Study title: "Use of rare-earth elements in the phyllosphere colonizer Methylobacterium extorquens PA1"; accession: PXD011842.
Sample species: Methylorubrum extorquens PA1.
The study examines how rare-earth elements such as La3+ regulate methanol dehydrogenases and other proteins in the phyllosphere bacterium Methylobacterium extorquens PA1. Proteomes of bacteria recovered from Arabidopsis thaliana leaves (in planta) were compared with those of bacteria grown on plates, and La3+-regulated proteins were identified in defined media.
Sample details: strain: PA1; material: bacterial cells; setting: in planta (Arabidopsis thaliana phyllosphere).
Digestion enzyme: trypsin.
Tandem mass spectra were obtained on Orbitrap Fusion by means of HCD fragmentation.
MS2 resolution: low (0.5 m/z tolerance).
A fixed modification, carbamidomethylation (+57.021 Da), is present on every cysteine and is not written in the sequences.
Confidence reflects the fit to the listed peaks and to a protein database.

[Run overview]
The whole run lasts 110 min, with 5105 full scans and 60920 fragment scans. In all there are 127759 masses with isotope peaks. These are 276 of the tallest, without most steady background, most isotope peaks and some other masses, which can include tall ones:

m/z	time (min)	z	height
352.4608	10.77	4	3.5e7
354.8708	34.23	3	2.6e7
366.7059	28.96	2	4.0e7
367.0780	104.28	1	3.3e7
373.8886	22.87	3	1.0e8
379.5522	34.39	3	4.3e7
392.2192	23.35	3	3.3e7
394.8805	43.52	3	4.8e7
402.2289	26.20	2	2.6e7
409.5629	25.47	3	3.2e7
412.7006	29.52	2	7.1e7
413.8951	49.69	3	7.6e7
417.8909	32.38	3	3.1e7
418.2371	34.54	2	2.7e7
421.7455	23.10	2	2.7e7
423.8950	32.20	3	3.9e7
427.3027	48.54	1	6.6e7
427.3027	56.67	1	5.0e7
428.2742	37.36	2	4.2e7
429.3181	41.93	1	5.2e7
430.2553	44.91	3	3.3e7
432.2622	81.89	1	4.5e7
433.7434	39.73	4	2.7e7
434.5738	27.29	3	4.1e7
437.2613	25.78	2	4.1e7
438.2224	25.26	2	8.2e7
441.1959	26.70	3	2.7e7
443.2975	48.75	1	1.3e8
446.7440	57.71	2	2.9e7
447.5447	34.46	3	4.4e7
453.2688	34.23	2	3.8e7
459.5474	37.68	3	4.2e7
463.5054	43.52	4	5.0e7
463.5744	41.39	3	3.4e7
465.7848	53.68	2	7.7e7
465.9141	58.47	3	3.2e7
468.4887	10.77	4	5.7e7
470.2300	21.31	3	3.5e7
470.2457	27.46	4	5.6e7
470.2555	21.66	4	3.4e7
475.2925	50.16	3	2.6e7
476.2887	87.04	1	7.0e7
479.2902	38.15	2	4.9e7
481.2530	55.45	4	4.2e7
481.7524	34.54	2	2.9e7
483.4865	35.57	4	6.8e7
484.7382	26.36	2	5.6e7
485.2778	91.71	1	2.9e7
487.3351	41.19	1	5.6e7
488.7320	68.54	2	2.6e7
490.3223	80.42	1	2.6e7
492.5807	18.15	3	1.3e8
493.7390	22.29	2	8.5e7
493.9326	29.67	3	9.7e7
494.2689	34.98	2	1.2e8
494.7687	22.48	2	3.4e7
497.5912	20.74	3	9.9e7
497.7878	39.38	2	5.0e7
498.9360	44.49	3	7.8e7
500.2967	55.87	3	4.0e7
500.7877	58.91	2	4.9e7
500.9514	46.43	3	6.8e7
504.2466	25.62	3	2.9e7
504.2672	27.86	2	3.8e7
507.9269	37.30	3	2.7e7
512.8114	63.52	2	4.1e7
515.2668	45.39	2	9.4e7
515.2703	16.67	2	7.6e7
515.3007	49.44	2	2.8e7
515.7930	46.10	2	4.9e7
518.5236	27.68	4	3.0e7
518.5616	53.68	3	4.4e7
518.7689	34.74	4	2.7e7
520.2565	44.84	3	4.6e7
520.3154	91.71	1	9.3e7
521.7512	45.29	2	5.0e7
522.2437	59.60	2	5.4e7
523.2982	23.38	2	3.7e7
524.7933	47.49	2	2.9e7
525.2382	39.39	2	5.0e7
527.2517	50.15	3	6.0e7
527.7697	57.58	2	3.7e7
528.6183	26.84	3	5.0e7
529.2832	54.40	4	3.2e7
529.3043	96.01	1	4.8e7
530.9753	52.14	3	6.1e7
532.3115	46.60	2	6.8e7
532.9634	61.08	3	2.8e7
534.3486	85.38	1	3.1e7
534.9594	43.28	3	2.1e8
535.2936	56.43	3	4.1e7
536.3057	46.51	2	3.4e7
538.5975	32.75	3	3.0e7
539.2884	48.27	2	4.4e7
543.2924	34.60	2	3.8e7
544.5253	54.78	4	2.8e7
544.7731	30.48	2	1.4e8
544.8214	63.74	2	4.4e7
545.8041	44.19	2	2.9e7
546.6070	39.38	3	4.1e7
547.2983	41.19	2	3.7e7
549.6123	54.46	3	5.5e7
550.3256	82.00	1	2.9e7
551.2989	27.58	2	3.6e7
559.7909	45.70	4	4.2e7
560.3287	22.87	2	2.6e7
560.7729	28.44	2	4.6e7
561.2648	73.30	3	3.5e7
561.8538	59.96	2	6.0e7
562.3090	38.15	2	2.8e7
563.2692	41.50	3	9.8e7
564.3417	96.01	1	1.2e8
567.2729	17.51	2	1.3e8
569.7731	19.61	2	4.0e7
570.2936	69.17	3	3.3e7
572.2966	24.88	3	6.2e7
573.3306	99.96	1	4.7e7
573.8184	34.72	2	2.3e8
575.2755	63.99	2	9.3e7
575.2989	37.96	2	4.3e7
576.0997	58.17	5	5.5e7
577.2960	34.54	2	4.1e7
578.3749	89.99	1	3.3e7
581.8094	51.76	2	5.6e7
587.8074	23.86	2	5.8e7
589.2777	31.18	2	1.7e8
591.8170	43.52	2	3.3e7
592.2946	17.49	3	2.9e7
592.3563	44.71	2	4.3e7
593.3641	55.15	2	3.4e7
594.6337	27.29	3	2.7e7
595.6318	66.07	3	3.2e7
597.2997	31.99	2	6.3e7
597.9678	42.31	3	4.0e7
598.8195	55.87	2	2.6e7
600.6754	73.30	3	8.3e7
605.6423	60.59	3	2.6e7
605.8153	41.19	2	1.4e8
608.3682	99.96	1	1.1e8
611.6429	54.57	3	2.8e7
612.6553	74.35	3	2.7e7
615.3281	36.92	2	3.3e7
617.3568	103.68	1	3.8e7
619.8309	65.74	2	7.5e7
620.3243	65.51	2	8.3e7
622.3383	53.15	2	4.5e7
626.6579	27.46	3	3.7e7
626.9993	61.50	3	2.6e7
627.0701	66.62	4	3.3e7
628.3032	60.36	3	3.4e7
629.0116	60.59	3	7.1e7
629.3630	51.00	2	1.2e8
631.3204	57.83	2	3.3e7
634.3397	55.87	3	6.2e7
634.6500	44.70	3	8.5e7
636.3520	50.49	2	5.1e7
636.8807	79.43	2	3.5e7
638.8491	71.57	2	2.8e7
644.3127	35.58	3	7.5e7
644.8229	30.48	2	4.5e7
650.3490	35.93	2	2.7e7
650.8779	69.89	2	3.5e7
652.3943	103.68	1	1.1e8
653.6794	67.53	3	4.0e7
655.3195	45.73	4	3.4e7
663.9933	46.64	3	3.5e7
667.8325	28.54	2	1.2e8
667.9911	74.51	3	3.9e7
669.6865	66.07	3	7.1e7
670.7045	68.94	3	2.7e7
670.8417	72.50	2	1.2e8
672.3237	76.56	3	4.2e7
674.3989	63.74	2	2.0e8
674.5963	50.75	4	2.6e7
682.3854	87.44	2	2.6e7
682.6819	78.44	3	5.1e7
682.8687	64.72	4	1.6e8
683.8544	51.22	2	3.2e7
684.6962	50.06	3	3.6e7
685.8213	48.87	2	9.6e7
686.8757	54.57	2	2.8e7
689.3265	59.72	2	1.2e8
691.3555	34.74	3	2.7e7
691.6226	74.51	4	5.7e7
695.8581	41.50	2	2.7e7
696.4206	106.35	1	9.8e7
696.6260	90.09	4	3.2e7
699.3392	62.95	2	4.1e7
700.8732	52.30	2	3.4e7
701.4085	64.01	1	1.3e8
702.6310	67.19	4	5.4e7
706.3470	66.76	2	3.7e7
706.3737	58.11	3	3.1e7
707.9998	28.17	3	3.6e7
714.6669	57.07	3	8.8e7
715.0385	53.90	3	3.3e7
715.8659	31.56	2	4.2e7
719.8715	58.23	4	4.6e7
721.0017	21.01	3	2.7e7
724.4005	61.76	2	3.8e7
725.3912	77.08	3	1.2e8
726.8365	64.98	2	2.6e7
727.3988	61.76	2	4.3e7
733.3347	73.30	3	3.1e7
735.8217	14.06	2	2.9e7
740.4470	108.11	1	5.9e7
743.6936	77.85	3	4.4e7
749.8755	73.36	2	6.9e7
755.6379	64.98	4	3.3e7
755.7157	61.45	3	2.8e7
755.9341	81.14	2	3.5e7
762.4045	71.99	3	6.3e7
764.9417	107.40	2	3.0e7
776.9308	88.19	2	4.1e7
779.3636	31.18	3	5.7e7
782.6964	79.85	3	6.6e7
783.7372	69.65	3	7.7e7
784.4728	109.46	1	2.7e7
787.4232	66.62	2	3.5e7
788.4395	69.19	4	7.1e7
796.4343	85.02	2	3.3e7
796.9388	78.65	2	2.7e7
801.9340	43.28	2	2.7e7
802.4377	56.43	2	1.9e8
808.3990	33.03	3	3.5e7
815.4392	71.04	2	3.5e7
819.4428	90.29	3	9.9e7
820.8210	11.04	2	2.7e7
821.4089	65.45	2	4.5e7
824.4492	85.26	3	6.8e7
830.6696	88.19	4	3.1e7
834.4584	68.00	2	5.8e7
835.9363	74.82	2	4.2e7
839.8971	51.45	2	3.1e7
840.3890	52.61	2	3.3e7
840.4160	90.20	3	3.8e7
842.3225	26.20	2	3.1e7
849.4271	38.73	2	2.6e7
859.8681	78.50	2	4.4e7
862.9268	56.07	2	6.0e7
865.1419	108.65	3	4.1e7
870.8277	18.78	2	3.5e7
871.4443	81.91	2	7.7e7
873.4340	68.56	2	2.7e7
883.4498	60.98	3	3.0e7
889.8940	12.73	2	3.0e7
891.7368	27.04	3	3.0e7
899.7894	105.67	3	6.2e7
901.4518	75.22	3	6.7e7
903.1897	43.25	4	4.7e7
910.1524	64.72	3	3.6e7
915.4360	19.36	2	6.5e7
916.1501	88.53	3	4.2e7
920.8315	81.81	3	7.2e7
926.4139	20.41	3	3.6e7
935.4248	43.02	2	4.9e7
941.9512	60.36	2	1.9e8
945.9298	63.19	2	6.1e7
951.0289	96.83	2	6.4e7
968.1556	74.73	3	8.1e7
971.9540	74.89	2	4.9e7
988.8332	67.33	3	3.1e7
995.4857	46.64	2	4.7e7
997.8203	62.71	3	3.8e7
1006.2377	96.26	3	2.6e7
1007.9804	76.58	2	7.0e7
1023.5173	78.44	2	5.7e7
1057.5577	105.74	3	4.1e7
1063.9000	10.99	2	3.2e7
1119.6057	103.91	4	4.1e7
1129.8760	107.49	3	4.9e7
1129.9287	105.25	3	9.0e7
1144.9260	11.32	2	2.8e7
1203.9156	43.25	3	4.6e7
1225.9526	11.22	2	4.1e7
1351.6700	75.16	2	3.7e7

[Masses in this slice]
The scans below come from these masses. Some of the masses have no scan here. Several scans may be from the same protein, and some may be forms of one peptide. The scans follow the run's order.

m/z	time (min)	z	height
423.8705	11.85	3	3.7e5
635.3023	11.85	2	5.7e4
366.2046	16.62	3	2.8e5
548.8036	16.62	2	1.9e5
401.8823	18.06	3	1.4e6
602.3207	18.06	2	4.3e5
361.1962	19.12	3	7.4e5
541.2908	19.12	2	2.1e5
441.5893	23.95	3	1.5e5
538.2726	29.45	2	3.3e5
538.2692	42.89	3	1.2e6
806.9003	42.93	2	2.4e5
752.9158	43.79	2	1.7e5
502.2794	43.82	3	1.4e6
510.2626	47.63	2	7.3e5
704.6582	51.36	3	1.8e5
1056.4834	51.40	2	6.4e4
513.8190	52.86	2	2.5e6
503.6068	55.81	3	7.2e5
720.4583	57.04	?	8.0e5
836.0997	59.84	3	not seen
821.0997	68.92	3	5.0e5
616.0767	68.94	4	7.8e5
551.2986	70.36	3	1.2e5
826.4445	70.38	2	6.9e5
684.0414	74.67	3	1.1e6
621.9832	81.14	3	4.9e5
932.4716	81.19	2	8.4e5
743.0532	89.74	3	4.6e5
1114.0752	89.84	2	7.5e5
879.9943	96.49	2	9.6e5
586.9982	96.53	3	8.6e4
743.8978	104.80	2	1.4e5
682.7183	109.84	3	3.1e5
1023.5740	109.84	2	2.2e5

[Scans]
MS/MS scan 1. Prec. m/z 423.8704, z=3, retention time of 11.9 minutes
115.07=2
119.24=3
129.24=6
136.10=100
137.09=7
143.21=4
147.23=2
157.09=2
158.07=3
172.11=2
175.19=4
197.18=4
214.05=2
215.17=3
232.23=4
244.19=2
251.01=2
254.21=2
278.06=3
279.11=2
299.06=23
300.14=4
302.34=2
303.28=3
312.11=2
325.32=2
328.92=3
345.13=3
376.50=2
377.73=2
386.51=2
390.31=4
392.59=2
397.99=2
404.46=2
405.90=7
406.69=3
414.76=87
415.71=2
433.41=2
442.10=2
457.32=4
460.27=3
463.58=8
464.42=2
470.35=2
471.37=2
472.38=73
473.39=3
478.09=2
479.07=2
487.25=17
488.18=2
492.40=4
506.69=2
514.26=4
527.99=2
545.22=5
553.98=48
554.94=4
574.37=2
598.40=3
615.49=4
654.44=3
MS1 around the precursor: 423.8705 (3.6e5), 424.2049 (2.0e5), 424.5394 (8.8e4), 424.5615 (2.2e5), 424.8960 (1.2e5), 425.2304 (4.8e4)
Top hit: YYDGRQPSAGR
Estimated confidence: 99%
Marked peaks: immonium Y (136.10); y(8)++ (414.76); y(9)++ (472.38); y(10)++ (553.98); y(6)-H2O++ or a(2) (299.06); y(5) (487.25); y(4) (390.31); y(1) (175.19); y(6) (615.49); y(2) (232.23); y(3) (303.28); y(2)-NH3 (215.17); y(5)++ (244.19); y(5) iso1 (488.18)

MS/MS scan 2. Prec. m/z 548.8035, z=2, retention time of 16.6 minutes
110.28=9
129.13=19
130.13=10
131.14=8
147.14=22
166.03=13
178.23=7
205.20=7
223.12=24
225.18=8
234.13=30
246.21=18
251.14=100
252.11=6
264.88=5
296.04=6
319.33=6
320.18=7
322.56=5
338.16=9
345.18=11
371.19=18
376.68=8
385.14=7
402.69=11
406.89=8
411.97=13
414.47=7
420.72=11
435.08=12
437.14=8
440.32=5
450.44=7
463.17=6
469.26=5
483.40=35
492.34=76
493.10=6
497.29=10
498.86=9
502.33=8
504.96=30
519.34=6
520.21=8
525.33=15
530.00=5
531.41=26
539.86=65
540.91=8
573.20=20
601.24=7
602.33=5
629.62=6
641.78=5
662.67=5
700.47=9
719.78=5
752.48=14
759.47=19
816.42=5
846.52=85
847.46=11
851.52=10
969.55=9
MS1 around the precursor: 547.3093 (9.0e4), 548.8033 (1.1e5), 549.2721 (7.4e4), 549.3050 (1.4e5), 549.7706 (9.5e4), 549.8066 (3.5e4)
Top hit: LHSGEEVVVK
Estimated confidence: 99%
Marked peaks: b(2) (251.14); y(8) (846.52); y(9)++ (492.34); precursor-H2O++ (539.86); y(9)-H2O++ (483.40); a(2) (223.12); y(1) (147.14); y(7) (759.47); y(1)-H2O (129.13); y(7)-H2O++ (371.19); y(2) (246.21); b(7) (752.48); y(8) iso1 (847.46); y(3) (345.18); b(8) (851.52); b(3) (338.16); b(7)++ (376.68); b(3)-H2O (320.18)

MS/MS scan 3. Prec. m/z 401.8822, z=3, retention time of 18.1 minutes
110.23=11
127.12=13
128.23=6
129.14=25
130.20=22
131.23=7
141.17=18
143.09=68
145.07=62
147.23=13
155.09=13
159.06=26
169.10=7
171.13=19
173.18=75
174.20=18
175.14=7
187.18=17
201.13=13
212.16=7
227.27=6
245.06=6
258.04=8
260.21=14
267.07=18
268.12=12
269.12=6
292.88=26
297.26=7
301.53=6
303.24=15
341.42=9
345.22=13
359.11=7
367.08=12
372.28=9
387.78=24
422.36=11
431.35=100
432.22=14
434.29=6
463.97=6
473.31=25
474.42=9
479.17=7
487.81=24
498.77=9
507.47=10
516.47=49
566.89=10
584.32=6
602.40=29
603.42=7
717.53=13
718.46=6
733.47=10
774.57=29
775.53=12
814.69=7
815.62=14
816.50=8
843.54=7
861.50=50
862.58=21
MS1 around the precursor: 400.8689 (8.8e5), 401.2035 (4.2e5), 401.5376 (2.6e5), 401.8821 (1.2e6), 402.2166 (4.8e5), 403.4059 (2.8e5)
Top hit: ATGLSGDEGLRK
Estimated confidence: 99%
Marked peaks: y(8)++ (431.35); b(2) (173.18); a(2) (145.07); y(8) (861.50); y(10)++ (516.47); y(7) (774.57); y(5) (602.40); y(4) (473.31); y(1)-H2O (129.14); y(7)++ (387.78); y(9)++ (487.81); y(8) iso1 (862.58); y(2) (303.24); b(2)-H2O (155.09); y(1) (147.23); y(6) (717.53); y(7) iso1 (775.53); y(10)-H2O++ (507.47); y(11)++ (566.89); y(4) iso1 (474.42); b(3)-H2O (212.16); y(5) iso1 (603.42); y(6)++ (359.11); y(8)-H2O (843.54); y(6) iso1 (718.46)

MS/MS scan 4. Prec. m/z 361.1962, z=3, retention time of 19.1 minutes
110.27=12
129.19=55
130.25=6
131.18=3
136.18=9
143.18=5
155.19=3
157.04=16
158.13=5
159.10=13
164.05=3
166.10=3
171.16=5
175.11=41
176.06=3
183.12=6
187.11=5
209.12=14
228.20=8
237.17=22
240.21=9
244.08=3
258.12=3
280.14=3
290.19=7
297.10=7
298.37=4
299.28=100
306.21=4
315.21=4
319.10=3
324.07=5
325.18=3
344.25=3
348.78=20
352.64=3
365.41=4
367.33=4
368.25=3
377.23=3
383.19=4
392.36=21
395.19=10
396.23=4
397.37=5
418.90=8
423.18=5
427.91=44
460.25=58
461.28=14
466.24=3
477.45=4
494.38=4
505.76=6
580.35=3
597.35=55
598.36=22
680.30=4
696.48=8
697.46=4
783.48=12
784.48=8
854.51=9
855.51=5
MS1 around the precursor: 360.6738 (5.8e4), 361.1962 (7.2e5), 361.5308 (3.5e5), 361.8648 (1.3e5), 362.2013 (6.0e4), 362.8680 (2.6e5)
Top hit: AGVASVHVADR
Estimated confidence: 99%
Marked peaks: y(5)++ or b(4) (299.28); y(4) (460.25); b(2) (129.19); y(5) (597.35); y(8)++ (427.91); y(1) (175.11); y(5) iso1 (598.36); y(7)++ (392.36); y(6)++ (348.78); y(4) iso1 (461.28); y(7) (783.48); immonium H (110.27); y(8) (854.51); y(6) (696.48); b(3) (228.20); y(7) iso1 (784.48); y(2) (290.19); y(8) iso1 (855.51); y(9)++ (477.45); y(6) iso1 (697.46); y(3)-NH3 (344.25)

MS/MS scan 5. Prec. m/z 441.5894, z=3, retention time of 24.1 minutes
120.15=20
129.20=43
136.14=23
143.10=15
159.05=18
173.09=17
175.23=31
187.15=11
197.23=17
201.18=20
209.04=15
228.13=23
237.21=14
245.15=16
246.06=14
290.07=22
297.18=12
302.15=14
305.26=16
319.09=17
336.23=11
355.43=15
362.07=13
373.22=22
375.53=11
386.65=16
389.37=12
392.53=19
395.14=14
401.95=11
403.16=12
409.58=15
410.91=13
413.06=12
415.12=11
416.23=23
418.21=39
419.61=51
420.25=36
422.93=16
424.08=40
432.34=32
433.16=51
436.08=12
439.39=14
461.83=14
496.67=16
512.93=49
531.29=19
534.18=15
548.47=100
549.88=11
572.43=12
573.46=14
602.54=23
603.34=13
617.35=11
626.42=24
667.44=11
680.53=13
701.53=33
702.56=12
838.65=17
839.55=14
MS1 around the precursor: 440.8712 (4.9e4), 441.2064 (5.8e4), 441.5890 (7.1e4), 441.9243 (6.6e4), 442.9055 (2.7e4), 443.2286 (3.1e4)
Relative to scan 4, the neutral mass is about 241.18 Da heavier. The peaks in common include that scan's b(3). Moved by the same mass, divided by the ion's charge: scan 4's y(1) to 416.23 (y(3) here), y(2) to 531.29 (y(4) here), y(4) to 701.53 (y(6) here), y(5) to 838.65 (y(7) here), y(7)++ to 512.93 (y(9)++ here).
Top hit: AGVASVHVADRIK
Estimated confidence: 99%
Marked peaks: y(10)++ (548.47); y(7)++ (419.61); y(9)++ (512.93); b(2) or y(1)-H2O (129.20); y(12)+++ (418.21); y(6) (701.53); y(12)++ (626.42); y(3) (416.23); y(5) (602.54); b(3) (228.13); y(4) (531.29); y(7) (838.65); y(6) iso1 (702.56)

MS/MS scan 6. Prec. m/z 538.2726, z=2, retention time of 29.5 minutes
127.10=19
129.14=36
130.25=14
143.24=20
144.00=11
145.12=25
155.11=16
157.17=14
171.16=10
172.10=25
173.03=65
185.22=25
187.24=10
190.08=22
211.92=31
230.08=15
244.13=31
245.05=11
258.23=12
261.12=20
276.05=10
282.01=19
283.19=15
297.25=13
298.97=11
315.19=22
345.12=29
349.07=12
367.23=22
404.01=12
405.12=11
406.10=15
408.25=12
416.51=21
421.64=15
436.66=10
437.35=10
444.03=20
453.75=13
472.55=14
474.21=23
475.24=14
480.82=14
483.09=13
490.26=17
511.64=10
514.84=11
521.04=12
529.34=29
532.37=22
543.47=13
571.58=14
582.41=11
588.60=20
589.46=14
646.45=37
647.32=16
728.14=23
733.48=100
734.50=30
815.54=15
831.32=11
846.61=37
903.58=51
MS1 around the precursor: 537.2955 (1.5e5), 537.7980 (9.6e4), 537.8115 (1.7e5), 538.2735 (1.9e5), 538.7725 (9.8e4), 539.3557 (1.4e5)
Relative to scan 3, the neutral mass is about 128.09 Da lighter. Recurring here: scan 3's b(2). Moved by the same mass: that scan's y(5) to 474.21 (y(4) here), y(7) to 646.45 (y(6) here), y(8) to 733.48 (y(7) here).
Top hit: ATGLSGDEGLR
Estimated confidence: 99%
Marked peaks: y(7) (733.48); b(2) (173.03); y(9) (903.58); y(6) (646.45); y(8) (846.61); y(7) iso1 (734.50); precursor-H2O++ (529.34); a(2) (145.12); y(4) (474.21); y(6) iso1 (647.32); b(2)-H2O (155.11); b(3) (230.08); y(1)-H2O (157.17)

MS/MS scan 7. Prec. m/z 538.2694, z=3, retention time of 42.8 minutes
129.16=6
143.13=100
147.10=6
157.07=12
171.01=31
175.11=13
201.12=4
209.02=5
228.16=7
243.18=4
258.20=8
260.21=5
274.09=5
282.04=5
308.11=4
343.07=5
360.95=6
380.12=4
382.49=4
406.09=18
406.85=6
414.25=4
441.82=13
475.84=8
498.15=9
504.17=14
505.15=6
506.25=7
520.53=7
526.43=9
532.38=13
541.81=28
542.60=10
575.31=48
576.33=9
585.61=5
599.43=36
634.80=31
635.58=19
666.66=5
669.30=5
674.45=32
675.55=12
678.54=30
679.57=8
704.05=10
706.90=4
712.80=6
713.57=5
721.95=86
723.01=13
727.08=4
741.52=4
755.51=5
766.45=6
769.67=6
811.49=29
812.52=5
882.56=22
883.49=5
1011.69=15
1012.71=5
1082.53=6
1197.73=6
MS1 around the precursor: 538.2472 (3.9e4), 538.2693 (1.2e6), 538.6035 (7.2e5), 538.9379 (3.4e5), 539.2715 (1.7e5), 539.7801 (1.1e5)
Top hit: GLSSADAEAHVASLER
Estimated confidence: 99%
Marked peaks: a(2) (143.13); y(14)++ (721.95); y(5) (575.31); y(11)++ (599.43); y(6) (674.45); y(12)++ (634.80); b(2) (171.01); y(13)++ (678.54); y(7) (811.49); y(10)++ (541.81); y(8) (882.56); y(9) (1011.69); y(4) (504.17); y(8)++ (441.82); y(1) (175.11); precursor-H2O+++ (532.38); y(6) iso1 (675.55); y(1)-H2O (157.07); y(5) iso1 (576.33); b(3) (258.20); y(9)++ (506.25); y(11) (1197.73); y(10) (1082.53); y(4) iso1 (505.15); y(8) iso1 (883.49); y(7) iso1 (812.52); y(9) iso1 (1012.71)

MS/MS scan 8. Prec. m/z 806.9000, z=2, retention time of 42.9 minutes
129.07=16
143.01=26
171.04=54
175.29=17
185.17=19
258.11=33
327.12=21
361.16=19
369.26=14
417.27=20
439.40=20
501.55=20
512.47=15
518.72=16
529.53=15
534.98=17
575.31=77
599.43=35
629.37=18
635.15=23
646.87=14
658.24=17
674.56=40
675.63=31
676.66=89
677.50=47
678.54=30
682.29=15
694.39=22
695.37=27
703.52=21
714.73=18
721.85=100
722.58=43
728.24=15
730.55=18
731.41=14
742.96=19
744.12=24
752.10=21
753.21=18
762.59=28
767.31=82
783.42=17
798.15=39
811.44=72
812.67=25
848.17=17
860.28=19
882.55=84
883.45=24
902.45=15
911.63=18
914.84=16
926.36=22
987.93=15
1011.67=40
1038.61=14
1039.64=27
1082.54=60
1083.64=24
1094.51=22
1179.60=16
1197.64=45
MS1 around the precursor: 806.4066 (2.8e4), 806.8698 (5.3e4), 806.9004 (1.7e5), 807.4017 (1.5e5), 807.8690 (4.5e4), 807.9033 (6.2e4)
The same neutral mass as scan 7, at another charge and at about the same time. The peaks in common include scan 7's y(7), y(8), y(9), y(10), y(11), y(11)++, y(12)++ and y(14)++.
Top hit: GLSSADAEAHVASLER
Estimated confidence: 99%
Marked peaks: y(14)++ (721.85); y(8) (882.55); y(5) (575.31); y(7) (811.44); y(10) (1082.54); b(2) (171.04); y(11) (1197.64); y(6) (674.56); y(9) (1011.67); precursor-H2O++ (798.15); y(11)++ (599.43); b(3) (258.11); a(2) (143.01); y(8) iso1 (883.45); y(10) iso1 (1083.64); y(12)++ (635.15); b(4)-H2O (327.12); y(3) (417.27); y(1) (175.29); b(11) (1038.61)

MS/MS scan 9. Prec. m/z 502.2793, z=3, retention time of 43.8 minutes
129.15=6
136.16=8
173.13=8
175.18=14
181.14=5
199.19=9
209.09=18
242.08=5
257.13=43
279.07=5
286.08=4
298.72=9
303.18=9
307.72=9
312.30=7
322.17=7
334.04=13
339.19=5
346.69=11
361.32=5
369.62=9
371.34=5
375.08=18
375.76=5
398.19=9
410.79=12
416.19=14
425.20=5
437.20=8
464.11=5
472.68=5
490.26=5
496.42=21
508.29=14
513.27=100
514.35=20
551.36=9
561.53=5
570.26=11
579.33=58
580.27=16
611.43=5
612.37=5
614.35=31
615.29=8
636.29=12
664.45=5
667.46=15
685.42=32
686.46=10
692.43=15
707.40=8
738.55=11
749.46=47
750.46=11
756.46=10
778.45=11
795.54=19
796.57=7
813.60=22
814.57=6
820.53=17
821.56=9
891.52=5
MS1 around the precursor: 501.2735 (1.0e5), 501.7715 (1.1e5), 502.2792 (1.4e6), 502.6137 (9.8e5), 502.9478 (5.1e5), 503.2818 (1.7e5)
Top hit: AHLDAALGAATPIQR
Estimated confidence: 99%
Marked peaks: y(4) (513.27); b(6) (579.33); b(8) (749.46); y(4)++ (257.13); y(6) (685.42); y(5) (614.35); y(8) (813.60); y(4) iso1 (514.35); b(2) (209.09); b(9) (820.53); b(6) iso1 (580.27); b(7) (692.43); y(6)-H2O (667.46); y(3) (416.19); y(1) (175.18); b(5) (508.29); b(9)++ (410.79); b(7)++ (346.69); b(8) iso1 (750.46); y(6) iso1 (686.46); y(7) (756.46); y(2) (303.18); b(9) iso1 (821.56); y(5)++ (307.72); y(3)-H2O or y(8)-H2O++ (398.19); a(6) (551.36); b(4) (437.20); y(5) iso1 (615.29); b(3) (322.17); y(8) iso1 (814.57); b(10) (891.52); a(2) (181.14)

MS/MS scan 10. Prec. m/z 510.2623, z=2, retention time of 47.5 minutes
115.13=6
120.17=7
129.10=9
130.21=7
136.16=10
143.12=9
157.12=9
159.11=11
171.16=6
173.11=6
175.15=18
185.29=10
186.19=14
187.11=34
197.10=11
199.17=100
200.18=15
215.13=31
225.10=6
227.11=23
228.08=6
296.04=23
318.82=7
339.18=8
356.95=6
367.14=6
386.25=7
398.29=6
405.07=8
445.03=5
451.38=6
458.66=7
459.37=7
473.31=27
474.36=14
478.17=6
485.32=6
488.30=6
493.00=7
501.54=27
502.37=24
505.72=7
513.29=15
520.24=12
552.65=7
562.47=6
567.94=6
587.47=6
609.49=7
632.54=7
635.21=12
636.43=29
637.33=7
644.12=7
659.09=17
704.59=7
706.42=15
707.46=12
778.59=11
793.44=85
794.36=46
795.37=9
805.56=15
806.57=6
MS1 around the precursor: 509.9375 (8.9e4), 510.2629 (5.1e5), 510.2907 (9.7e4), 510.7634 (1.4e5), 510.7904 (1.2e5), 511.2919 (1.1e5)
Top hit: LISADDVMR
Estimated confidence: 99%
Marked peaks: a(2) (199.17); y(7) (793.44); y(7) iso1 (794.36); precursor-H2O++ (501.54); b(2) (227.11); b(3)-H2O (296.04); y(1) (175.15); y(6) (706.42); y(4) (520.24); y(5) (635.21); y(1)-H2O (157.12); y(3) (405.07); b(4)-H2O (367.14)

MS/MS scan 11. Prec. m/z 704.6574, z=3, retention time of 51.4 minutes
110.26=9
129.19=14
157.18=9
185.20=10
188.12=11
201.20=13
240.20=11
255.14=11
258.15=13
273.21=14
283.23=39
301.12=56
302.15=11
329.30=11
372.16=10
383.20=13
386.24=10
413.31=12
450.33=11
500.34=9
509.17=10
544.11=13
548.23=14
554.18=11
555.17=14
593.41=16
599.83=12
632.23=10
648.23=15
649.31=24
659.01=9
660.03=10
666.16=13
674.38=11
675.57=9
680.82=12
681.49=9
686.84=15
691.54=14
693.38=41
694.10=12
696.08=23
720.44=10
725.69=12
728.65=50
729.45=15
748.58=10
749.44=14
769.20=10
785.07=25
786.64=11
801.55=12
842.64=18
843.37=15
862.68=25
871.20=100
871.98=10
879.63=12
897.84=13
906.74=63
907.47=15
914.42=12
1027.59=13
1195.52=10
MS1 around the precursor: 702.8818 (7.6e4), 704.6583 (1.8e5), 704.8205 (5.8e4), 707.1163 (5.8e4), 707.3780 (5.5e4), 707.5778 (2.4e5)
Top hit: [Carbamyl]-GSLAGDLAAQGEHNSDGDVQK
Estimated confidence: 85%
Also possible: something unlisted [15%]
Marked peaks: y(17)++ (871.20); y(18)++ (906.74); b(3) (301.12); y(14)++ (728.65); b(3)-H2O (283.23); y(15)++ (785.07); y(8) or y(17)-NH3++ (862.68); y(16)++ (842.64); y(11)++ (593.41); a(3) (273.21); b(2) (188.12); b(4) (372.16); y(7) (748.58); y(9)++ (500.34); immonium H (110.26)

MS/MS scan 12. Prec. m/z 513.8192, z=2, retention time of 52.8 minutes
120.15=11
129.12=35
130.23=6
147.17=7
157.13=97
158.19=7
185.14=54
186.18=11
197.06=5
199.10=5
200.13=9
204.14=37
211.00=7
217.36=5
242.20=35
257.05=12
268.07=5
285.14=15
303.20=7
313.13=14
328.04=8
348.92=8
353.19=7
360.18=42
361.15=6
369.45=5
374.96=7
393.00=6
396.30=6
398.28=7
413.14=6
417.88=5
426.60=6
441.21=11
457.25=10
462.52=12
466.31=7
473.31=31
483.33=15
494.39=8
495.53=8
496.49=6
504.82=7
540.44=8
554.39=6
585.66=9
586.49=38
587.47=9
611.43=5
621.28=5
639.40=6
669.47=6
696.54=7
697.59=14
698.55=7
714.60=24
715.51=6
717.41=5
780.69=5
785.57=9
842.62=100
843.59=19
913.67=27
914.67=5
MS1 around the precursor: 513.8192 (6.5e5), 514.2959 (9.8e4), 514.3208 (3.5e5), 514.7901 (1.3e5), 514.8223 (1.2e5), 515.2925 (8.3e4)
Top hit: LAGAQLLGVGK
Estimated confidence: 99%
Marked peaks: y(9) (842.62); a(2) (157.13); b(2) (185.14); y(4) (360.18); y(6) (586.49); y(2) (204.14); b(3) (242.20); y(1)-H2O (129.12); y(5) (473.31); y(10) (913.67); y(7) (714.60); y(9) iso1 (843.59); a(4) or y(3)-H2O (285.14); b(4) (313.13); b(5) (441.21); y(10)++ (457.25); y(8) (785.57); y(6) iso1 (587.47); y(1) (147.17); y(3) (303.20); precursor-H2O++ (504.82); a(7) (639.40); y(7) iso1 (715.51); b(6) (554.39); y(4) iso1 (361.15); y(10) iso1 (914.67)

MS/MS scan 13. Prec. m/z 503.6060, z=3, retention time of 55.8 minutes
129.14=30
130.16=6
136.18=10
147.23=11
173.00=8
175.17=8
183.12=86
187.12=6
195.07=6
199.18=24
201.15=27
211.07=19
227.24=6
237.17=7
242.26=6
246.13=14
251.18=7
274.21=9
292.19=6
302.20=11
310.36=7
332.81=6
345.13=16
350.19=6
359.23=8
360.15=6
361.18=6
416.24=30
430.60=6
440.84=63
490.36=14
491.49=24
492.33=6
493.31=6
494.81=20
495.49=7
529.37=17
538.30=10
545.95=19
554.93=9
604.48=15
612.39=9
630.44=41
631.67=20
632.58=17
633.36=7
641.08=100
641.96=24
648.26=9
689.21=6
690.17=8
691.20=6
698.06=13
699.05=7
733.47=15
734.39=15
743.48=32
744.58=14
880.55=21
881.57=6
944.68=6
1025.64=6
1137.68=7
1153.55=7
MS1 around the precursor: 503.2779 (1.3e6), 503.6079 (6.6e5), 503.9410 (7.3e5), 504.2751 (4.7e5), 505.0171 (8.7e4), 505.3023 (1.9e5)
Top hit: EVGDEVHLTIAAVR
Estimated confidence: 99%
Marked peaks: y(12)++ (641.08); y(8)++ (440.84); y(6) (630.44); y(7) (743.48); y(4) (416.24); a(2) (201.15); y(8) (880.55); b(2)-H2O (211.07); y(10)-H2O++ (545.95); y(5) (529.37); y(3) (345.13); y(7) iso1 (744.58); y(9)++ (490.36); b(10)-H2O++ (538.30); y(10)++ (554.93); y(11)++ or y(6)-H2O (612.39); y(2) (274.21); y(1) (175.17); y(8) iso1 (881.57)

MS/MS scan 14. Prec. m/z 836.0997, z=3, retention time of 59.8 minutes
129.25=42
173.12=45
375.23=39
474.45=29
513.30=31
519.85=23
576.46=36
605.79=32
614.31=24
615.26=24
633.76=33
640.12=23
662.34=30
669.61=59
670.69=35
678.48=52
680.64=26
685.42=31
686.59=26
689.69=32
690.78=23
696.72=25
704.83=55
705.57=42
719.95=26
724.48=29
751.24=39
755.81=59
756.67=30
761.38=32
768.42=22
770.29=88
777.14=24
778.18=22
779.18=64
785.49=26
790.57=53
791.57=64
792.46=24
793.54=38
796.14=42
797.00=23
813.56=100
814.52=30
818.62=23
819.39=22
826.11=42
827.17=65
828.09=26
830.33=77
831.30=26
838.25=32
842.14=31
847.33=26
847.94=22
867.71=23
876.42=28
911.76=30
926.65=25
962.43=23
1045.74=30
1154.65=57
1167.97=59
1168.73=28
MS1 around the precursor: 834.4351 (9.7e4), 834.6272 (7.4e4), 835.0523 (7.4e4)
Relative to scan 9, the neutral mass is about 1001.46 Da heavier. The peaks in common include that scan's y(4), y(5), y(6) and y(8). Moved by the same mass, divided by the ion's charge: that scan's b(7)++ to 847.33 (b(16)++ here), b(9)++ to 911.76 (b(18)++ here).
Top hit: TAPFGDQERAHLDAALGAATPIQR
Estimated confidence: 99%
Marked peaks: y(8) (813.56); precursor-H2O+++ (830.33); b(14)++ (755.81); y(22)++ (1167.97); y(19)+++ (678.48); b(2) (173.12); b(11)++ (605.79); y(6) (685.42); y(4) (513.30); b(12)++ (662.34); b(18)++ (911.76); y(8) iso1 (814.52); y(20)++ (1045.74); b(5) or b(13)-H2O+++ (474.45); b(17)++ (876.42); b(13)++ (719.95); b(16)++ (847.33); y(9) (926.65); y(5) (614.31); y(18)+++ or y(13)-H2O++ (640.12)

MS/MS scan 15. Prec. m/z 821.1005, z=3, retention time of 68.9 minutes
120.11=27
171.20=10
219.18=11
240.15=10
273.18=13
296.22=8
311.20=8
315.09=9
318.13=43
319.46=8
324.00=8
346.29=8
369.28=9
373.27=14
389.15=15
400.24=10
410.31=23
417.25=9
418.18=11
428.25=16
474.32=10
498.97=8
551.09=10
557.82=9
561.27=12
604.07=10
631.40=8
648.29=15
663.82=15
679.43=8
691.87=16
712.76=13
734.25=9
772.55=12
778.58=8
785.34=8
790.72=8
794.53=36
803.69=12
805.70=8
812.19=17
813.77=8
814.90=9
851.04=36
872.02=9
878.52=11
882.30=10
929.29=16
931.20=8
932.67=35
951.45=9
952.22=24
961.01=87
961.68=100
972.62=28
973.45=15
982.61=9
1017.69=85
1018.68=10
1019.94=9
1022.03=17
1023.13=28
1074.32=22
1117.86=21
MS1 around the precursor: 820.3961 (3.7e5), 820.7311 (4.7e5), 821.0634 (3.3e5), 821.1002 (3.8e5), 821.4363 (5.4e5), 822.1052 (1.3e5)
Top hit: GAVSLIGYLYEGHTVADRGEVVR
Estimated confidence: 99%
Marked peaks: y(17)++ (961.01); y(18)++ (1017.69); y(15)++ (851.04); y(14)++ (794.53); y(16)++ (932.67); b(18)++ or y(17)-H2O++ (952.22); b(5)-H2O (410.31); y(19)++ (1074.32); y(20)++ (1117.86); b(5) (428.25); y(3) (373.27); y(13)++ (712.76); y(9)-H2O (982.61); b(4) (315.09); y(21)+++ (778.58)

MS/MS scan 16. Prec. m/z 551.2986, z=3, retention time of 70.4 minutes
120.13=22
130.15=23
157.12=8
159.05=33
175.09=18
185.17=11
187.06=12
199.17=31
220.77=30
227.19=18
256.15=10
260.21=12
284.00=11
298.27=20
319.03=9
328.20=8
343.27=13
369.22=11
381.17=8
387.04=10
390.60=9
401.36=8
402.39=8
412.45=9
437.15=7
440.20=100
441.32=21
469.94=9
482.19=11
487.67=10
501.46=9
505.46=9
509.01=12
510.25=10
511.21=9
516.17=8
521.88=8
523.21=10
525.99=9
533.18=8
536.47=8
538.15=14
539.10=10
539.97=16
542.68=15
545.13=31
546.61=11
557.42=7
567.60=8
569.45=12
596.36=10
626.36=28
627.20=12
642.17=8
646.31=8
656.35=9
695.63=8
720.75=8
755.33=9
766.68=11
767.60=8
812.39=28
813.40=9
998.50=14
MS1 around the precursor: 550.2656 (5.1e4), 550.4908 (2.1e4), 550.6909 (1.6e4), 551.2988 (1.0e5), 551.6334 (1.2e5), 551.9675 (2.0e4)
Top hit: LIAIAATWGEGEPPAR
Estimated confidence: 98%
Marked peaks: y(4) (440.20); immonium W (159.05); a(2) (199.17); precursor-H2O+++ (545.13); y(4)++ (220.77); y(6) (626.36); y(8) (812.39); y(4) iso1 (441.32); b(3) (298.27); y(1) (175.09); b(2) (227.19); y(9) (998.50); y(3) (343.27); y(6) iso1 (627.20); y(5) (569.45); y(7) (755.33); y(8) iso1 (813.40); y(1)-H2O (157.12); b(11)-H2O++ (533.18); b(13)-H2O++ (646.31)

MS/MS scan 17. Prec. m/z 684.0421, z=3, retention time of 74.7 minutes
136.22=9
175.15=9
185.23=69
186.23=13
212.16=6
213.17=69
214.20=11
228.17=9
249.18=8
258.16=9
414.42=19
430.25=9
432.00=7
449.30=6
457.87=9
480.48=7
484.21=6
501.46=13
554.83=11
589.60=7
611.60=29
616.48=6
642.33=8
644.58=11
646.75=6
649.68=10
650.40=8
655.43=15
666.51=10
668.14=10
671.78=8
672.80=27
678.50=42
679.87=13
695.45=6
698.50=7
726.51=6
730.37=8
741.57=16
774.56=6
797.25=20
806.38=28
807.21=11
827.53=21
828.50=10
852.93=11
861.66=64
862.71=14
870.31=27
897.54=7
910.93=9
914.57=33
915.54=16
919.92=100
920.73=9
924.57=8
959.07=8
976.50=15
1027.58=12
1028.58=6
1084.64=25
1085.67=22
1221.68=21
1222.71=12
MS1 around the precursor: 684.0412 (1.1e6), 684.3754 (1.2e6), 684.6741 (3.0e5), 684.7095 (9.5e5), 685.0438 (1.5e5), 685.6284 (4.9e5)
Top hit: VLVQEFIHGISPNDAAALR
Estimated confidence: 99%
Marked peaks: y(17)++ (919.92); b(2) (213.17); a(2) (185.23); precursor-H2O+++ (678.50); y(9) (914.57); y(12)++ (611.60); y(15)++ (806.38); y(16)++ (870.31); y(11) (1084.64); y(11) iso1 (1085.67); y(8) (827.53); y(12) (1221.68); y(8)++ (414.42); y(14)++ (741.57); y(9) iso1 (915.54); y(18)++ (976.50); y(5) (501.46); y(12) iso1 (1222.71); y(10) (1027.58); y(13)++ (668.14); y(8) iso1 (828.50); y(9)++ (457.87); y(1) (175.15); y(4) (430.25); y(7) (730.37); y(9)-NH3 (897.54); b(6)-H2O (698.50); y(6) (616.48); y(10) iso1 (1028.58)

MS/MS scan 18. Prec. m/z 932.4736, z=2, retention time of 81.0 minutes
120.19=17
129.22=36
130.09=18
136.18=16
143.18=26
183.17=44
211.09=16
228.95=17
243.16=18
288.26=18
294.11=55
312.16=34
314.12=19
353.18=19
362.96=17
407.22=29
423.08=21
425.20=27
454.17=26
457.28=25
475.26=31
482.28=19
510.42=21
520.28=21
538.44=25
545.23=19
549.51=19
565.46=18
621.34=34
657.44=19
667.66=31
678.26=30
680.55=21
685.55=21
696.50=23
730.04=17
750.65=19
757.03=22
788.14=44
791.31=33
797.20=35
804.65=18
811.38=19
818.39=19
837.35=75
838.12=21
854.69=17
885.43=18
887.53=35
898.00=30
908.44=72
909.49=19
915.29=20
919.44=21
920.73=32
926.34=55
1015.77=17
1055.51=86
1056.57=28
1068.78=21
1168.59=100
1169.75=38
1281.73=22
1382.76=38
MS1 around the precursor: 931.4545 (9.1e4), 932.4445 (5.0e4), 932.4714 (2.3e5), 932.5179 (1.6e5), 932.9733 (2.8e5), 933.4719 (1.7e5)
Top hit: AAEPLTILFASESGNSEK
Estimated confidence: 99%
Marked peaks: y(11) (1168.59); y(10) (1055.51); y(8) (837.35); y(9) (908.44); y(13) (1382.76); y(11) iso1 (1169.75); y(1)-H2O (129.22); y(15)++ (797.20); y(6) (621.34); y(10) iso1 (1056.57); b(2) (143.18); b(7) (696.50); y(12) (1281.73); y(9) iso1 (909.49); b(5) (482.28); b(6)-H2O (565.46); immonium F (120.19)

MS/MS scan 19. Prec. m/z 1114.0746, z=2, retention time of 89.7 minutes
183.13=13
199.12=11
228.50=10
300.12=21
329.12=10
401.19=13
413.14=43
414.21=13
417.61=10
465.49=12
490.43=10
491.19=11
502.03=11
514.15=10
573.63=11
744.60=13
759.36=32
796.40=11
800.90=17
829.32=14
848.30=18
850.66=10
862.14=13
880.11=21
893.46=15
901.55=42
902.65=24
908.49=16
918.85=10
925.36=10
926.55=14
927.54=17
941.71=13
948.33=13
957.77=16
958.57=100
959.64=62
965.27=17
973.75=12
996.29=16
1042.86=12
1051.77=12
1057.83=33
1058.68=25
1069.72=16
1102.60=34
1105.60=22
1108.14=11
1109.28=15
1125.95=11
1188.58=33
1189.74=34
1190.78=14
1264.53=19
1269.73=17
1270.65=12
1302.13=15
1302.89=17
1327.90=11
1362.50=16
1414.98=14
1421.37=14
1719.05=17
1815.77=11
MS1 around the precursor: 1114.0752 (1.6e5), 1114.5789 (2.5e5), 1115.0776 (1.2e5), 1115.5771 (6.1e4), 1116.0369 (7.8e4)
Top hit: LPSDPSTDIIMVGPGTGVAPFR
Estimated confidence: 90%
Marked peaks: y(10) (958.57); y(10) iso1 (959.64); b(4) (413.14); y(9) (901.55); y(11) or y(21)++ (1057.83); y(12) (1188.58); y(9) iso1 (902.65); b(12) (1269.73); b(9)-H2O (908.49); y(14) (1414.98); b(9) (926.55); y(3)-H2O (401.19); b(4) iso1 (414.21); a(2) (183.13); b(12) iso1 (1270.65); y(4) (490.43); y(17)-H2O++ (850.66)

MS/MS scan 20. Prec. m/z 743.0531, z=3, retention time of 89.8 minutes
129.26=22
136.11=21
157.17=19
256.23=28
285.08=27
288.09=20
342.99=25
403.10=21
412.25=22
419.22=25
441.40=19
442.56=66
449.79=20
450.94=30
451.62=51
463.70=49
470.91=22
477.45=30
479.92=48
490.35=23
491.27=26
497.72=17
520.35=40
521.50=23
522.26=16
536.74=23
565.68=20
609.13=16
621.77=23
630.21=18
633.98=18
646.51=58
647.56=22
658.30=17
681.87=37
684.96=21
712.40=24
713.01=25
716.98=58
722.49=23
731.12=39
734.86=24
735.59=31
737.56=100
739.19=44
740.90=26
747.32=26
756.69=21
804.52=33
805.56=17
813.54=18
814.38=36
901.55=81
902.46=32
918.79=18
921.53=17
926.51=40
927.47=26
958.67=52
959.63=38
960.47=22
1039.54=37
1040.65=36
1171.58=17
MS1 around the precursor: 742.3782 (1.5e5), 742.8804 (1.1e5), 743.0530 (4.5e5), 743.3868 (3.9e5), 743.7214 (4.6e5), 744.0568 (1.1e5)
The same neutral mass as scan 19, in a different charge state and at about the same time. Shared peaks include that scan's b(9), y(4), y(9) and y(10).
Top hit: LPSDPSTDIIMVGPGTGVAPFR
Estimated confidence: 90%
Marked peaks: y(9) (901.55); y(6) (646.51); y(10) (958.67); y(10)++ (479.92); b(9) (926.51); b(10)++ or y(11)-H2O++ (520.35); y(10) iso1 (959.63); b(10) (1039.54); y(8) (804.52); y(9) iso1 (902.46); b(15)++ (740.90); b(9) iso1 (927.47); y(3) (419.22); b(14)++ (712.40); y(4) (490.35); y(6) iso1 (647.56); y(1)-H2O (157.17); b(8) (813.54); y(8) iso1 (805.56)

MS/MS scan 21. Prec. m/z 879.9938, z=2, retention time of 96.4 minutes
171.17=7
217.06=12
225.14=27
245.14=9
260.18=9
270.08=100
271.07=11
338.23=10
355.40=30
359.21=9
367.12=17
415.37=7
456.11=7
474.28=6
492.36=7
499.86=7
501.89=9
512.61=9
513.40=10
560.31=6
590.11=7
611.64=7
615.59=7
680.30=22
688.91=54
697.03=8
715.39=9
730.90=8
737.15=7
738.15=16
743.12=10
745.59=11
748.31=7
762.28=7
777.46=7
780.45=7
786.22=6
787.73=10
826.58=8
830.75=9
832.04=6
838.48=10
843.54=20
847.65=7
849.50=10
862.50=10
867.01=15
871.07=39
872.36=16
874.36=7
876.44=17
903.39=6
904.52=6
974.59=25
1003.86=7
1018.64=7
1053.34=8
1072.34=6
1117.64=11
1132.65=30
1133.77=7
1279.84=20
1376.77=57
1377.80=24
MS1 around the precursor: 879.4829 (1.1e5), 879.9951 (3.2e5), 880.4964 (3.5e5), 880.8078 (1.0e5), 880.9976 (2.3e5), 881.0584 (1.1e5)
Top hit: LGVLPFGTASWEAAVIK
Estimated confidence: 99%
Marked peaks: b(3) (270.08); y(13) (1376.77); y(13)++ (688.91); precursor-H2O++ (871.07); y(11) (1132.65); a(4) (355.40); y(9) (974.59); y(13) iso1 (1377.80); y(12) (1279.84); y(14)++ (745.59); b(9)-H2O (838.48); y(2) (260.18); y(3) (359.21); b(2) (171.17); y(11) iso1 (1133.77); y(8) (903.39)

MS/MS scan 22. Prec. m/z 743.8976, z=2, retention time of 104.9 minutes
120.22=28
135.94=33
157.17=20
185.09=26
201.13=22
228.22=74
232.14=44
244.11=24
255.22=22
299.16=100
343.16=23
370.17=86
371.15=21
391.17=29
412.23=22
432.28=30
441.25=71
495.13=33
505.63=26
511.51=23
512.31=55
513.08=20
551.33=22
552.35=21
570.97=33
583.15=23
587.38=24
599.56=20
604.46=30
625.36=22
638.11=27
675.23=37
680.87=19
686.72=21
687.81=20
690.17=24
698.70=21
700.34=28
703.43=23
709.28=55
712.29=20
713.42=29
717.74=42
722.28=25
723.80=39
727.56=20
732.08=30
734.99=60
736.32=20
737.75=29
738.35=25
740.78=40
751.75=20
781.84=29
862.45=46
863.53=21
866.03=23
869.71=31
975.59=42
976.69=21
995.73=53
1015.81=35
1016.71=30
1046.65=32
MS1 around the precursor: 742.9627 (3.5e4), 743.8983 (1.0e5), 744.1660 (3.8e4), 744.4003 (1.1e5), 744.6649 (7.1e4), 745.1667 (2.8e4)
Top hit: [Carbamyl]-ALAAAAIDVSETVGR
Estimated confidence: 85%
Also possible: something unlisted [15%]
Marked peaks: b(3) (299.16); b(4) (370.17); b(2) (228.22); b(5) (441.25); precursor-H2O++ (734.99); b(6) (512.31); y(8) (862.45); y(2) (232.14); y(9) (975.59); y(10) (1046.65); y(4) (432.28); b(7) (625.36); y(8) iso1 (863.53); b(4) iso1 (371.15); y(9) iso1 (976.69); y(1)-H2O (157.17)

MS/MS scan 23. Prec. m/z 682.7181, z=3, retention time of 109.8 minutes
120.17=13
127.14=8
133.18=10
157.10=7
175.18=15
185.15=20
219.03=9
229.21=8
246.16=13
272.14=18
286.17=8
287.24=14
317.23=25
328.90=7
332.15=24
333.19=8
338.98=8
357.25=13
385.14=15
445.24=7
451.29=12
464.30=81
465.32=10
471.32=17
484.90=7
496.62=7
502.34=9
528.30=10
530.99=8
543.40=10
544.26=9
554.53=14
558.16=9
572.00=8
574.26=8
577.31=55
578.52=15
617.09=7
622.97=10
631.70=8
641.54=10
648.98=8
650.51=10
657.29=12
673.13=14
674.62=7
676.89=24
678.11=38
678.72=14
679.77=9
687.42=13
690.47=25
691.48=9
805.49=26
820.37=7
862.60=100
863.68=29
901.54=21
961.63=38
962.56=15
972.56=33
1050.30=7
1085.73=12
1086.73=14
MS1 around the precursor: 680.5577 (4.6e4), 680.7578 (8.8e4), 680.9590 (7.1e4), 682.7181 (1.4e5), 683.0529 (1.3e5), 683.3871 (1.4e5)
Top hit: IAFLGGQVDAIVGDLIFAAR
Estimated confidence: 99%
Marked peaks: y(8) (862.60); y(4) (464.30); y(5) (577.31); y(9) (961.63); b(10) (972.56); y(8) iso1 (863.68); y(7) (805.49); y(3) (317.23); y(6) (690.47); b(3) (332.15); precursor-H2O+++ (676.89); b(9) (901.54); b(2) (185.15); y(9) iso1 (962.56); y(1) (175.18); immonium F (120.17); b(7) (687.42); y(2) (246.16); b(11) (1085.73); y(4) iso1 (465.32); b(11)++ (543.40); b(5) (502.34); y(6) iso1 (691.48); y(2)-NH3 (229.21); b(4) (445.24)

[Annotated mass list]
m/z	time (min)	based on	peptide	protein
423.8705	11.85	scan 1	YYDGRQPSAGR	fbp
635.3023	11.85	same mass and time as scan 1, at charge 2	YYDGRQPSAGR	fbp
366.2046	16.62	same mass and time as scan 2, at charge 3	LHSGEEVVVK	Putative ubiquinone biosynthesis protein (A0A2N9AVB1)
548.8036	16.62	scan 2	LHSGEEVVVK	Putative ubiquinone biosynthesis protein (A0A2N9AVB1)
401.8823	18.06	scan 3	ATGLSGDEGLRK	cysJ
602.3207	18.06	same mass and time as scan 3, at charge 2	ATGLSGDEGLRK	cysJ
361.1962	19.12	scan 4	AGVASVHVADR	cysJ
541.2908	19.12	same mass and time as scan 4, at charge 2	AGVASVHVADR	cysJ
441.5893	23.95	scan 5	AGVASVHVADRIK	cysJ
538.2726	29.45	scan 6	ATGLSGDEGLR	cysJ
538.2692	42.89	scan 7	GLSSADAEAHVASLER	cysJ
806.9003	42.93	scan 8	GLSSADAEAHVASLER	cysJ
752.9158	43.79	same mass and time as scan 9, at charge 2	AHLDAALGAATPIQR	cysJ
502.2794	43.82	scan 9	AHLDAALGAATPIQR	cysJ
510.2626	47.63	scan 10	LISADDVMR	abcA
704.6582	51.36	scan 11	[Carbamyl]-GSLAGDLAAQGEHNSDGDVQK	fbp
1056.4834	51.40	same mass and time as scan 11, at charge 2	[Carbamyl]-GSLAGDLAAQGEHNSDGDVQK	fbp
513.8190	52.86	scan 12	LAGAQLLGVGK	abcA
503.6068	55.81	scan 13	EVGDEVHLTIAAVR	cysJ
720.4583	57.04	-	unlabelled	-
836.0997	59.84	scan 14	TAPFGDQERAHLDAALGAATPIQR	cysJ
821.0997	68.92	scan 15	GAVSLIGYLYEGHTVADRGEVVR	abcA
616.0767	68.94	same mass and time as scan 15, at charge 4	GAVSLIGYLYEGHTVADRGEVVR	abcA
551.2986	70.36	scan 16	LIAIAATWGEGEPPAR	cysJ
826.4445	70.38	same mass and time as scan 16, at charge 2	LIAIAATWGEGEPPAR	cysJ
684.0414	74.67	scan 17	VLVQEFIHGISPNDAAALR	Putative ubiquinone biosynthesis protein (A0A2N9AVB1)
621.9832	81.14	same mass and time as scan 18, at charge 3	AAEPLTILFASESGNSEK	cysJ
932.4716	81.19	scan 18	AAEPLTILFASESGNSEK	cysJ
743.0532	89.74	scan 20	LPSDPSTDIIMVGPGTGVAPFR	cysJ
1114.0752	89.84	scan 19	LPSDPSTDIIMVGPGTGVAPFR	cysJ
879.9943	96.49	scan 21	LGVLPFGTASWEAAVIK	abcA
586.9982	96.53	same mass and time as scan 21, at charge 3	LGVLPFGTASWEAAVIK	abcA
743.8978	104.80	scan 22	[Carbamyl]-ALAAAAIDVSETVGR	fbp
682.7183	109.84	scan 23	IAFLGGQVDAIVGDLIFAAR	abcA
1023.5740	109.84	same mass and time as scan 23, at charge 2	IAFLGGQVDAIVGDLIFAAR	abcA

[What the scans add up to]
- Scans 1, 11 and 22: 3 peptides of Fructose-1,6-bisphosphatase class 1 (fbp, A9W1C8, Methylorubrum extorquens). These scans cover residues 32-67 and 326-336 of its 348 residues.
- Scans 2 and 17: 2 peptides of Putative ubiquinone biosynthesis protein (TK0001_4667, A0A2N9AVB1, Methylorubrum extorquens). These scans cover residues 158-167 and 254-272 of its 556 residues.
- Scans 3, 4, 5, 6, 7, 8, 9, 13, 14, 16, 18, 19 and 20: 11 peptides of Sulfite reductase [NADPH] flavoprotein alpha-component (cysJ, A0A2N9ASB8, Methylorubrum extorquens). These scans cover residues 14-37, 67-84, 119-134, 299-310, 392-405, 414-426, 443-464 and 571-586 of its 595 residues.
- Scans 10, 12, 15, 21 and 23: 5 peptides of Putative ABC transporter subunit A (abcA, P71506, Methylorubrum extorquens). These scans cover residues 34-50, 75-94, 203-211, 217-239 and 307-317 of its 331 residues.